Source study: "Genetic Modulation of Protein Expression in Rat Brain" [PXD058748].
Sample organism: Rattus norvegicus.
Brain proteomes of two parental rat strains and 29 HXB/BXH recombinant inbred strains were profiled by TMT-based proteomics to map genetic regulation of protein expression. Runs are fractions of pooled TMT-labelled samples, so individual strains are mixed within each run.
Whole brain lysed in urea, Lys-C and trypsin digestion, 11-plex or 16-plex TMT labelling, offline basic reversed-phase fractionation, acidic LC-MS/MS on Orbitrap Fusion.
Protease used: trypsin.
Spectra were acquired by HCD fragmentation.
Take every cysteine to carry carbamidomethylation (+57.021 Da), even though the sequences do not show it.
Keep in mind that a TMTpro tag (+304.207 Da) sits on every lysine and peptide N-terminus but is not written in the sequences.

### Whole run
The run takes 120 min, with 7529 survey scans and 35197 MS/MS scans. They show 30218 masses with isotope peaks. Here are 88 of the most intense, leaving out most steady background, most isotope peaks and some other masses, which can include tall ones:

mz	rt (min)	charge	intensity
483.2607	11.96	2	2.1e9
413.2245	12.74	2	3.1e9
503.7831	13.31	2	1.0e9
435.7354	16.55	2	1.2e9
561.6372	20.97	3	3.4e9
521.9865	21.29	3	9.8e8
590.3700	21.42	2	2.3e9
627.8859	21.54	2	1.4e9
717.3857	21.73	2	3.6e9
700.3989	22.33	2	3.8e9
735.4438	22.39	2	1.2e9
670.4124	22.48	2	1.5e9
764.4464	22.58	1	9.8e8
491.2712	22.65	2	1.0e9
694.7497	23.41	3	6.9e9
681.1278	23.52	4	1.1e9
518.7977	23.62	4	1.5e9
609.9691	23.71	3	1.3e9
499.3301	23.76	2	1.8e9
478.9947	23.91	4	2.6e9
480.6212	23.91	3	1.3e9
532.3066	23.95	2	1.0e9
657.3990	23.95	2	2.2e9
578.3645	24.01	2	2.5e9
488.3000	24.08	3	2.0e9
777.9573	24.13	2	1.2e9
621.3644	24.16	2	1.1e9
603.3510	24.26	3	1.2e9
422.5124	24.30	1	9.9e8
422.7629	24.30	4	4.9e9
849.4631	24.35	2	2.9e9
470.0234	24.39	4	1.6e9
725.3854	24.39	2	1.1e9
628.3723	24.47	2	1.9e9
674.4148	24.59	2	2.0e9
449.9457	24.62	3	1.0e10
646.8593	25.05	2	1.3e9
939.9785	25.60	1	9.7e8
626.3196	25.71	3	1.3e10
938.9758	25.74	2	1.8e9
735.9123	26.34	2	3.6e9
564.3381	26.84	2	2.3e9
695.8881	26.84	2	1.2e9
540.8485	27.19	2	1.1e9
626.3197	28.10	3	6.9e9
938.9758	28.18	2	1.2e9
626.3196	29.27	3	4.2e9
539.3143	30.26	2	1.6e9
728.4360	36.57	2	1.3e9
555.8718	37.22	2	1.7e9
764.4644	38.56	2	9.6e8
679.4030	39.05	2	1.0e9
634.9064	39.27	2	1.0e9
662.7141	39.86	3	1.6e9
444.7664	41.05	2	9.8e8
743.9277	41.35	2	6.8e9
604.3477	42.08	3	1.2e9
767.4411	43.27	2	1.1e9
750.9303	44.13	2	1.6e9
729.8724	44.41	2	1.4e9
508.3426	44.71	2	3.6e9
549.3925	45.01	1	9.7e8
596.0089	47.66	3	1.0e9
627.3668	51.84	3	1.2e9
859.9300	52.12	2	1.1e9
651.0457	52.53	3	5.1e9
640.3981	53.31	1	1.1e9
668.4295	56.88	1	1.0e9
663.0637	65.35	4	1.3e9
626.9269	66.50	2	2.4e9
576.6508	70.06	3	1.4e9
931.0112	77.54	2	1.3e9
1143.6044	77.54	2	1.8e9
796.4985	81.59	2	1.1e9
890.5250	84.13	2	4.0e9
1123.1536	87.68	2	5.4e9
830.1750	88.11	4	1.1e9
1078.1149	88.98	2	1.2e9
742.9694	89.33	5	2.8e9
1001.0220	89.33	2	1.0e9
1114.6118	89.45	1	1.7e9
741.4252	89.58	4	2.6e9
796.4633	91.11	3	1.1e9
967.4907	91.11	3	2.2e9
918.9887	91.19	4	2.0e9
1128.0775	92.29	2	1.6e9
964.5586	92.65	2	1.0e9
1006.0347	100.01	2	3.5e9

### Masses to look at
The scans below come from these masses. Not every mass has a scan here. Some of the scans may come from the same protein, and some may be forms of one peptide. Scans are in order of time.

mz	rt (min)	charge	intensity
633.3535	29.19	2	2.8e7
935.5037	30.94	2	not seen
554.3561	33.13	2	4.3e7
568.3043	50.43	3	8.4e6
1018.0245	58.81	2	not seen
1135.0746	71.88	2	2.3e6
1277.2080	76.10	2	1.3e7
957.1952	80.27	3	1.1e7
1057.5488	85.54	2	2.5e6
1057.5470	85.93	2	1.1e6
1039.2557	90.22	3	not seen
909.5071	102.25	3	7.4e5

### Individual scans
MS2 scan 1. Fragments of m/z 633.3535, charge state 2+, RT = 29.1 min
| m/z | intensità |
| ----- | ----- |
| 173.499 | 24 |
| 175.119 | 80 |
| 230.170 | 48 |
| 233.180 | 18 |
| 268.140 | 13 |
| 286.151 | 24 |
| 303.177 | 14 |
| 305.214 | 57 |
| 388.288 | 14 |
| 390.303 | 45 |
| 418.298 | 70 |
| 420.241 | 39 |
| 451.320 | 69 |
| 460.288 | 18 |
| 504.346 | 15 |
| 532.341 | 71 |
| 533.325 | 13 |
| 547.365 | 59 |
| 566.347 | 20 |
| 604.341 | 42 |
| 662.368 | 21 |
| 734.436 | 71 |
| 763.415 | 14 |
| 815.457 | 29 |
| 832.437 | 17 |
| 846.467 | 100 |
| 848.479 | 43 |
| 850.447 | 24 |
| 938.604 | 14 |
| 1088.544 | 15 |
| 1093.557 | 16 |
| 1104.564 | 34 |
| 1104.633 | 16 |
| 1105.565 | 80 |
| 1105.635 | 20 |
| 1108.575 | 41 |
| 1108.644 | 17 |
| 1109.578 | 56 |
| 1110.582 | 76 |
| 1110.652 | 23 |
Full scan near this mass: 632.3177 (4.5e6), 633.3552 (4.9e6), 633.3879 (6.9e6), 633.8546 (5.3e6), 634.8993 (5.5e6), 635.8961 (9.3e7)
Assignments:
m/z 175.119: y1
m/z 303.177: y2
m/z 604.341: y5
m/z 846.467: y7
m/z 420.241: b1
m/z 533.325: b2
m/z 662.368: b3
m/z 763.415: b4
m/z 850.447: b5
m/z 286.151: y2-NH3
m/z 832.437: b5-H2O
m/z 305.214: whole tag
Proposed peptide: DIETSLQR
Confidence: near certain, 99%
Other contenders: none

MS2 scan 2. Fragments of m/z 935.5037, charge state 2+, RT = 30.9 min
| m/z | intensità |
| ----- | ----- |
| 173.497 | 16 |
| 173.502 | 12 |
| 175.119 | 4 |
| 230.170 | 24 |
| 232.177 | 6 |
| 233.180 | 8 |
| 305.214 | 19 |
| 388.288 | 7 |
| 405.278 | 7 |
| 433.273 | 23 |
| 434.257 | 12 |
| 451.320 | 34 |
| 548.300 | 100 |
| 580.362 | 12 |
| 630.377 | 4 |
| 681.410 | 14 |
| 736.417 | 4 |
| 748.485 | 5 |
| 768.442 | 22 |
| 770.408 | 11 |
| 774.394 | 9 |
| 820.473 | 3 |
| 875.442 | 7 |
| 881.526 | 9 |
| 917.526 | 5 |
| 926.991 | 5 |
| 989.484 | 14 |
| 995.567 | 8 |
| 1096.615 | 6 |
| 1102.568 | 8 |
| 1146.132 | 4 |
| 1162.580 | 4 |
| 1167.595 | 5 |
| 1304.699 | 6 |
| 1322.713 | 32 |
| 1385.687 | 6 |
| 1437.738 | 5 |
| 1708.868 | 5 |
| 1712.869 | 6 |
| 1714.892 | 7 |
Assignments:
m/z 451.320: y1
m/z 580.362: y2
m/z 681.410: y3
m/z 768.442: y4
m/z 881.526: y5
m/z 995.567: y6
m/z 1096.615: y7
m/z 1322.713: y9
m/z 1437.738: y10
m/z 433.273: b1
m/z 548.300: b2
m/z 774.394: b4
m/z 875.442: b5
m/z 989.484: b6
m/z 1102.568: b7
m/z 1304.699: y9-H2O
m/z 405.278: a1
m/z 926.991: p-NH3^2
m/z 305.214: whole tag
Proposed peptide: QDPETNLSTEK
Confidence: near certain, 99%
Other contenders: none

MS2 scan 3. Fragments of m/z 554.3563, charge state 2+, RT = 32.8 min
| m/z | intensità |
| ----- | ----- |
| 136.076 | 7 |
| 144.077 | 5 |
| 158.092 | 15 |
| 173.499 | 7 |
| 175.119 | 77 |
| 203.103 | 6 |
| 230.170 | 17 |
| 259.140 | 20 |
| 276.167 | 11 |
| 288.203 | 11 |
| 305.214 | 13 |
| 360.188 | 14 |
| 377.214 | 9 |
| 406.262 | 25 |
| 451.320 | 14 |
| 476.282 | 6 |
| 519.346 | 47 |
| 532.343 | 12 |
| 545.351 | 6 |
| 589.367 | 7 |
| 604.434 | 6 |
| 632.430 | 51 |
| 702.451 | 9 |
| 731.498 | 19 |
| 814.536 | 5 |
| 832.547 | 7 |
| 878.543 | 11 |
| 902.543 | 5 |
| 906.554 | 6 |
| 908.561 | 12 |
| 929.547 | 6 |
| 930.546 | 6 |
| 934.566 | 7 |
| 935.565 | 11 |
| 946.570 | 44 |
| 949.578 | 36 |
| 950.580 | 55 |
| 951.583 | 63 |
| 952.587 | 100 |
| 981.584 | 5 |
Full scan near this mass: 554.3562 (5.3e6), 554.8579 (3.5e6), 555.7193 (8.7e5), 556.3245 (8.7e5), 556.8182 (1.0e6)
Assignments:
m/z 175.119: y1
m/z 276.167: y2
m/z 377.214: y3
m/z 476.282: y4
m/z 589.367: y5
m/z 702.451: y6
m/z 406.262: b1
m/z 519.346: b2
m/z 632.430: b3
m/z 731.498: b4
m/z 832.547: b5
m/z 158.092: y1-NH3
m/z 259.140: y2-NH3
m/z 360.188: y3-NH3
m/z 814.536: b5-H2O
m/z 604.434: a3
m/z 545.351: p-H2O^2
m/z 203.103: int TT
m/z 305.214: whole tag
Proposed peptide: TIIVTTR
Confidence: near certain, 99%
Other contenders: none

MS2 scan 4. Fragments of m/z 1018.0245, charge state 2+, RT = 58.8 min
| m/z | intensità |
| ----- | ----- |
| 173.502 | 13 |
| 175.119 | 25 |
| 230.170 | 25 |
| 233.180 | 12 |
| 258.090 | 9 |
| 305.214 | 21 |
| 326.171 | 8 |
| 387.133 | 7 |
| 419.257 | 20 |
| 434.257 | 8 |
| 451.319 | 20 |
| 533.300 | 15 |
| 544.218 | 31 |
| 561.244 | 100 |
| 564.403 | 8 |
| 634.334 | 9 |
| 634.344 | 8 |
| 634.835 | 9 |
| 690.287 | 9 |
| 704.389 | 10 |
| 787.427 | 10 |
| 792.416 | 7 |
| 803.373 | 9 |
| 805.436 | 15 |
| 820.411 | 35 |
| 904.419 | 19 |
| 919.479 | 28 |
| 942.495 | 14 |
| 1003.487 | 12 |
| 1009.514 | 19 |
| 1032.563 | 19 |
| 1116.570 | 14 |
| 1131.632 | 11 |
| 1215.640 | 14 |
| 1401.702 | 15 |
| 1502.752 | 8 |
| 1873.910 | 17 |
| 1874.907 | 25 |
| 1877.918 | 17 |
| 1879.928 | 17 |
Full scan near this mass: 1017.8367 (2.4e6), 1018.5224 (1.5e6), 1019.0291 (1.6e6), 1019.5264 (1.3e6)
Assignments:
m/z 175.119: y1
m/z 561.244: y4
m/z 690.287: y5
m/z 803.373: y6
m/z 904.419: y7
m/z 1003.487: y8
m/z 1116.570: y9
m/z 1215.640: y10
m/z 1401.702: y12
m/z 1502.752: y13
m/z 419.257: b1
m/z 533.300: b2
m/z 634.344: b3
m/z 820.411: b5
m/z 919.479: b6
m/z 1032.563: b7
m/z 1131.632: b8
m/z 544.218: y4-NH3
m/z 792.416: a5
m/z 1009.514: p-NH3^2
m/z 258.090: int PC
m/z 387.133: int EPC
m/z 305.214: whole tag
Proposed peptide: NNTGEVIVTLEPCER
Confidence: near certain, 99%
Other contenders: none

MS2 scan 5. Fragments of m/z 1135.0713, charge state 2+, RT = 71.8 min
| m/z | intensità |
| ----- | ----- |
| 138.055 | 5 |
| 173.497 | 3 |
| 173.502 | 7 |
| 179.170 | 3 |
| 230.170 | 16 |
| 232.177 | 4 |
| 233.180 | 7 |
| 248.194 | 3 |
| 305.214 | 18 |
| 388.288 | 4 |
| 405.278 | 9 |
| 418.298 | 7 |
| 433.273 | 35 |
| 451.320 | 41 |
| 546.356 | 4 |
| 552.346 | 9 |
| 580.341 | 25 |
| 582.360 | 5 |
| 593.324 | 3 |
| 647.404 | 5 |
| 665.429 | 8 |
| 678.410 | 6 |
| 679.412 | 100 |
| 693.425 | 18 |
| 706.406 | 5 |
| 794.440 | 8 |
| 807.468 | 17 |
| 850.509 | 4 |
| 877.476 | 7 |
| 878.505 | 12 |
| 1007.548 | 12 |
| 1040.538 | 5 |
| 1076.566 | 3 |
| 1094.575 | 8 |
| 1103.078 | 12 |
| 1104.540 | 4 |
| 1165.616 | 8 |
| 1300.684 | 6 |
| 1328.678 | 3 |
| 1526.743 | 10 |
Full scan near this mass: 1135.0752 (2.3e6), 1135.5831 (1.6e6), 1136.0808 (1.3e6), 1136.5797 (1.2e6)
Assignments:
m/z 451.320: y1
m/z 582.360: y2
m/z 679.412: y3
m/z 794.440: y4
m/z 1104.540: y6
m/z 433.273: b1
m/z 580.341: b2
m/z 693.425: b3
m/z 807.468: b4
m/z 878.505: b5
m/z 1007.548: b6
m/z 1094.575: b7
m/z 1165.616: b8
m/z 1328.678: b9
m/z 877.476: y5-CH4SO
m/z 1040.538: y6-CH4SO
m/z 1076.566: b7-H2O
m/z 1526.743: b11-CH4SO
m/z 405.278: a1
m/z 552.346: a2
m/z 665.429: a3
m/z 850.509: a5
m/z 1300.684: a9
m/z 1103.078: p-CH4SO^2
m/z 305.214: whole tag
Proposed peptide: QFLNAESAYM[+15.9949]DPMK
Confidence: near certain, 99%
Other contenders: none

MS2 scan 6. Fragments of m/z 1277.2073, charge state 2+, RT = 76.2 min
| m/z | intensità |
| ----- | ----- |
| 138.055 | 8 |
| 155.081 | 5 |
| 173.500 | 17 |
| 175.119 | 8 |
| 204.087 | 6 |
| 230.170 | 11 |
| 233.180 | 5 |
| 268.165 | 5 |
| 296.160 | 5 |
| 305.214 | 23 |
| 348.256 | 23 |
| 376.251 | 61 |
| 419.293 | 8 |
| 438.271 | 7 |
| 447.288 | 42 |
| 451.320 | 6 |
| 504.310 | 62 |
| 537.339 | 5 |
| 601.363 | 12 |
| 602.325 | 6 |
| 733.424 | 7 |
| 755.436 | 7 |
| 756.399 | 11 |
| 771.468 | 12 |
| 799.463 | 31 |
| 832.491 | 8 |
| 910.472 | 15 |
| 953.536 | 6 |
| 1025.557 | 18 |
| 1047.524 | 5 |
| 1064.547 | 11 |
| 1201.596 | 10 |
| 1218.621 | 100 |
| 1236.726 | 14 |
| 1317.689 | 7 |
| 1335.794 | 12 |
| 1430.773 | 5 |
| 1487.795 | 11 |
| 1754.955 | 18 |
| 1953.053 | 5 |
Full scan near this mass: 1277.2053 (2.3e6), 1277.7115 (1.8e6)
Assignments:
m/z 175.119: y1
m/z 602.325: y6
m/z 756.399: y8
m/z 910.472: y10
m/z 1064.547: y12
m/z 1218.621: y14
m/z 1317.689: y15
m/z 1430.773: y16
m/z 1487.795: y17
m/z 1754.955: y20
m/z 1953.053: y22
m/z 1025.557: y23^2
m/z 376.251: b1
m/z 447.288: b2
m/z 504.310: b3
m/z 601.363: b4
m/z 799.463: b6
m/z 953.536: b8
m/z 1236.726: b11
m/z 1335.794: b12
m/z 1047.524: y12-NH3
m/z 1201.596: y14-NH3
m/z 348.256: a1
m/z 419.293: a2
m/z 771.468: a6
m/z 155.081: int GP
m/z 268.165: int PGL
m/z 296.160: int PPT
m/z 438.271: int PGLGL
m/z 537.339: int PGLGLV
m/z 305.214: whole tag
Proposed peptide: AAGPPTPGLGLVPGPGPGPGPGSVSR
Confidence: near certain, 99%
Other contenders: none

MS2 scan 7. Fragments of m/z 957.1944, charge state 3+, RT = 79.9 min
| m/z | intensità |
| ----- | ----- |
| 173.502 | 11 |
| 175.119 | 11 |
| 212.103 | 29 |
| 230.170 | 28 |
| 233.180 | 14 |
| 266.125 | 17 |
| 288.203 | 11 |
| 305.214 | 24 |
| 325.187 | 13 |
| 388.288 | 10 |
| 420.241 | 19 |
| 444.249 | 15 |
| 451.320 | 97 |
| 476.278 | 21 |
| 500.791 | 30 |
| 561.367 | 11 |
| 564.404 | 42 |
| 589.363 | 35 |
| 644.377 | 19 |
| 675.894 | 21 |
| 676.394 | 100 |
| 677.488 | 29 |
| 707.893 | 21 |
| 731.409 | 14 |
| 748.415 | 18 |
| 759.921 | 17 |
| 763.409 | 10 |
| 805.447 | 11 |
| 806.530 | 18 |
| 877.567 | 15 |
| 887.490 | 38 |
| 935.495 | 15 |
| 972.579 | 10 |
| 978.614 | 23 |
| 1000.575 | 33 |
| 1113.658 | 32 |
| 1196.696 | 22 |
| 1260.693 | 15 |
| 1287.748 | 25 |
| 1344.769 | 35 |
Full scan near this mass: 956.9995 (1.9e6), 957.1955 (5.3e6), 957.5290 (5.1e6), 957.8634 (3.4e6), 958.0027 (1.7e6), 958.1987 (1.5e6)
Assignments:
m/z 451.320: y1
m/z 564.404: y2
m/z 677.488: y3
m/z 806.530: y4
m/z 877.567: y5
m/z 978.614: y6
m/z 1287.748: y9
m/z 644.377: y9^2
m/z 1344.769: y10
m/z 805.447: y12^2
m/z 476.278: b2
m/z 589.363: b3
m/z 676.394: b4
m/z 887.490: b6
m/z 1000.575: b7
m/z 1113.658: b8
m/z 1260.693: b9
m/z 763.409: b11^2
m/z 1196.696: b9-CH4SO
m/z 561.367: a3
m/z 972.579: a7
m/z 212.103: int PN
m/z 266.125: int HQ
m/z 325.187: int PNL
m/z 305.214: whole tag
Proposed peptide: GNLSPNLLM[+15.9949]HQGPPDTAELIK
Confidence: near certain, 99%
Other contenders: none

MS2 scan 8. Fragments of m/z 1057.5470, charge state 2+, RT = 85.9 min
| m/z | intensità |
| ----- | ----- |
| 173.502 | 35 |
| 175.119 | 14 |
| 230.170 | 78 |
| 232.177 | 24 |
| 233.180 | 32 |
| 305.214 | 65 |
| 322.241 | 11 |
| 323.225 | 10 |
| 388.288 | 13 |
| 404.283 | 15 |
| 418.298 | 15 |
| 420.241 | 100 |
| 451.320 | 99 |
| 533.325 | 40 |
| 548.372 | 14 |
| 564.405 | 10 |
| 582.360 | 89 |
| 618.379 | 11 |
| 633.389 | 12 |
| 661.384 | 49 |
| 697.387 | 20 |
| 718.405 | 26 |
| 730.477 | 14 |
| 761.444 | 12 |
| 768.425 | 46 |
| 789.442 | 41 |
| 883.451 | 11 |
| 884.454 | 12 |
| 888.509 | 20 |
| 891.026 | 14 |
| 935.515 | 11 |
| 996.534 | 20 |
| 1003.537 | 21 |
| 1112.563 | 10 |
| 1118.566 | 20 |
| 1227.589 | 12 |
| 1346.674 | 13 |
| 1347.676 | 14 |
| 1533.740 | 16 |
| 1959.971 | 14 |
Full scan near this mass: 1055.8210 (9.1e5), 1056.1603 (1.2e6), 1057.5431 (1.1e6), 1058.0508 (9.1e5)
Assignments:
m/z 451.320: y1
m/z 582.360: y2
m/z 697.387: y3
m/z 768.425: y4
m/z 883.451: y5
m/z 996.534: y6
m/z 420.241: b1
m/z 533.325: b2
m/z 661.384: b3
m/z 718.405: b4
m/z 789.442: b5
m/z 888.509: b6
m/z 1003.537: b7
m/z 1118.566: b8
m/z 1346.674: b10
m/z 633.389: a3
m/z 761.444: a5
m/z 305.214: whole tag
m/z 884.454: y5+i
m/z 1347.676: b10+i
Proposed peptide: DLQGAVDDLDADMK
Confidence: near certain, 99%
Other contenders: none

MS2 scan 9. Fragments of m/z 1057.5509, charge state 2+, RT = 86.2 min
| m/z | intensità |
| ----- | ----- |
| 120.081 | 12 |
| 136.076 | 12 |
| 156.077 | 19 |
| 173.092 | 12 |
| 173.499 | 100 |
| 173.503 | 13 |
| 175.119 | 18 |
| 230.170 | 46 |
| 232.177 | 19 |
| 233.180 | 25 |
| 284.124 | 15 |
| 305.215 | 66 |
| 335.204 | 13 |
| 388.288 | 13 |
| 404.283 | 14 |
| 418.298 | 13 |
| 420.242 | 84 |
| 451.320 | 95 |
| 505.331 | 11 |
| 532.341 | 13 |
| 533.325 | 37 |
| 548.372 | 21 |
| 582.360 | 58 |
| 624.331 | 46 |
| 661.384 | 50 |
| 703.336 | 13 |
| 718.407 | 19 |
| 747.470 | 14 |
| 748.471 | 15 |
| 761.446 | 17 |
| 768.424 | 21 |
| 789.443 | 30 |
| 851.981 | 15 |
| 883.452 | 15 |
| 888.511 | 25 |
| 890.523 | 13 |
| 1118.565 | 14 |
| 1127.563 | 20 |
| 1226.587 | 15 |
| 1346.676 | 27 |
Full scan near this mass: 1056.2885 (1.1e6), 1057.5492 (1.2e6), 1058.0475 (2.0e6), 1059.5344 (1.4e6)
The same precursor as scan 8 and at about the same time. The peaks in common include that scan's b5, b6, b8, b10, y1, y2, y4 and y5.
Assignments:
m/z 451.320: y1
m/z 582.360: y2
m/z 768.424: y4
m/z 883.452: y5
m/z 1226.587: y8
m/z 420.242: b1
m/z 533.325: b2
m/z 661.384: b3
m/z 718.407: b4
m/z 789.443: b5
m/z 888.511: b6
m/z 1118.565: b8
m/z 1346.676: b10
m/z 505.331: a2
m/z 761.446: a5
m/z 305.215: whole tag
Proposed peptide: DLQGAVDDLDADMK
Confidence: near certain, 99%
Other contenders: none

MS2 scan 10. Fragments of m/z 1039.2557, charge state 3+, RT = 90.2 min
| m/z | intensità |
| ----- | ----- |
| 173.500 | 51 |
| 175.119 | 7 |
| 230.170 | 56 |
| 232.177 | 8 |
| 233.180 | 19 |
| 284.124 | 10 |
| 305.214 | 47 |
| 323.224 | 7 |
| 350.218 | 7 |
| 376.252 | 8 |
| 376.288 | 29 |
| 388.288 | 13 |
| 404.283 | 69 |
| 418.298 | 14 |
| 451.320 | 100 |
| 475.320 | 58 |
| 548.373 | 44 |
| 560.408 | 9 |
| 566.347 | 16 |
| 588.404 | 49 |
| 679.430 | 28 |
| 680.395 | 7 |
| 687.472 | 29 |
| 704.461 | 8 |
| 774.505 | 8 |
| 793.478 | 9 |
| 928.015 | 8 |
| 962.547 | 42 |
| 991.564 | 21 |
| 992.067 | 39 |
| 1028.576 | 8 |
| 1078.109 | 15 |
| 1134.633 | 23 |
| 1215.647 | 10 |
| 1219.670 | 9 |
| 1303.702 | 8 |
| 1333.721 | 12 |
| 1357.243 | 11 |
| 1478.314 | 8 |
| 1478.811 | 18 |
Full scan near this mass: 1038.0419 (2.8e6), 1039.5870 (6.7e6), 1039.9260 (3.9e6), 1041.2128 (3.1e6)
Assignments:
m/z 451.320: y1
m/z 566.347: y2
m/z 679.430: y3
m/z 962.547: y6
m/z 991.564: y16^2
m/z 404.283: b1
m/z 475.320: b2
m/z 588.404: b3
m/z 687.472: b4
m/z 774.505: b5
m/z 1134.633: b9
m/z 928.015: b16^2
m/z 376.288: a1
m/z 560.408: a3
m/z 284.124: int DAP
m/z 305.214: whole tag
m/z 992.067: y16^2+i
Proposed peptide: VALVSSASDAPLRGPEISVPADLDK
Confidence: very likely, 90%
Other contenders: none

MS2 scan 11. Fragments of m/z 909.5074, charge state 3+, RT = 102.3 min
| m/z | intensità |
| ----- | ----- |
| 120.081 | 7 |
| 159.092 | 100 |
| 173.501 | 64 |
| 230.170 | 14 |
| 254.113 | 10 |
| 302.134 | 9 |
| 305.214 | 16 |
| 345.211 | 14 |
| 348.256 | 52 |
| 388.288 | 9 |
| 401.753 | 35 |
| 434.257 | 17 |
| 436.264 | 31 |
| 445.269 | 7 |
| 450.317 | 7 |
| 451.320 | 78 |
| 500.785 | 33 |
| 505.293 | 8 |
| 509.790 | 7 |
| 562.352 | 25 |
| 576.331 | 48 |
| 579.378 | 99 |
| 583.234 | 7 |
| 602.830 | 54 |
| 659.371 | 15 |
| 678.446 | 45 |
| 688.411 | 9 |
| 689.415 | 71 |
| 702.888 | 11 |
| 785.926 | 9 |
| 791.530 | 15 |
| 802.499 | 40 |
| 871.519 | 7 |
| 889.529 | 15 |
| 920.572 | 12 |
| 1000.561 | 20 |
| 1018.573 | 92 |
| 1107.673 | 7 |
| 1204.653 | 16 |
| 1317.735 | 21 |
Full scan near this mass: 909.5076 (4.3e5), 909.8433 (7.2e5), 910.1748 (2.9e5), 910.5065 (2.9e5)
Assignments:
m/z 451.320: y1
m/z 579.378: y2
m/z 678.446: y3
m/z 791.530: y4
m/z 920.572: y5
m/z 434.257: b1
m/z 505.293: b2
m/z 576.331: b3
m/z 689.415: b4
m/z 802.499: b5
m/z 889.529: b6
m/z 1018.573: b7
m/z 1204.653: b8
m/z 1317.735: b9
m/z 562.352: y2-NH3
m/z 871.519: b6-H2O
m/z 1000.561: b7-H2O
m/z 302.134: int TEA
m/z 159.092: imm. W
m/z 305.214: whole tag
Proposed peptide: EAAILSEWLSTTEAELVQK
Confidence: near certain, 99%
Other contenders: none

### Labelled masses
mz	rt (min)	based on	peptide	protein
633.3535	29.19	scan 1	DIETSLQR	Utrn
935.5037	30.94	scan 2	QDPETNLSTEK	Kif1b
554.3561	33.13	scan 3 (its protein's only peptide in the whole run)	TIIVTTR	Ogt (rests on one peptide)
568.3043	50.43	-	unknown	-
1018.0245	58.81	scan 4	NNTGEVIVTLEPCER	Kif1b
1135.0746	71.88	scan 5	QFLNAESAYM[+15.9949]DPMK	Bsn
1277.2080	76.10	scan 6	AAGPPTPGLGLVPGPGPGPGPGSVSR	Bsn
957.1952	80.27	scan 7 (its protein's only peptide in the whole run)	GNLSPNLLM[+15.9949]HQGPPDTAELIK	Kgd4 (rests on one peptide)
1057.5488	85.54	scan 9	DLQGAVDDLDADMK	Utrn
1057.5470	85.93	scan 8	DLQGAVDDLDADMK	Utrn
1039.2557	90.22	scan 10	VALVSSASDAPLRGPEISVPADLDK	Utrn
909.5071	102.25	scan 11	EAAILSEWLSTTEAELVQK	Utrn

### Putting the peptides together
- Scans 1, 8, 9, 10 and 11: 4 peptides of Utrophin (Utrn, G3V7L1). These scans cover residues 1078-1085, 1552-1570, 2196-2220 and 2682-2695 of its 3419 residues.
- Scans 2 and 4: 2 peptides of Kinesin-like protein KIF1B (Kif1b, O88658). These scans cover residues 230-240 and 588-602 of its 1816 residues.
- Scans 5 and 6: 2 peptides of Protein bassoon (Bsn, O88778). These scans cover residues 50-75 and 1285-1298 of its 3938 residues.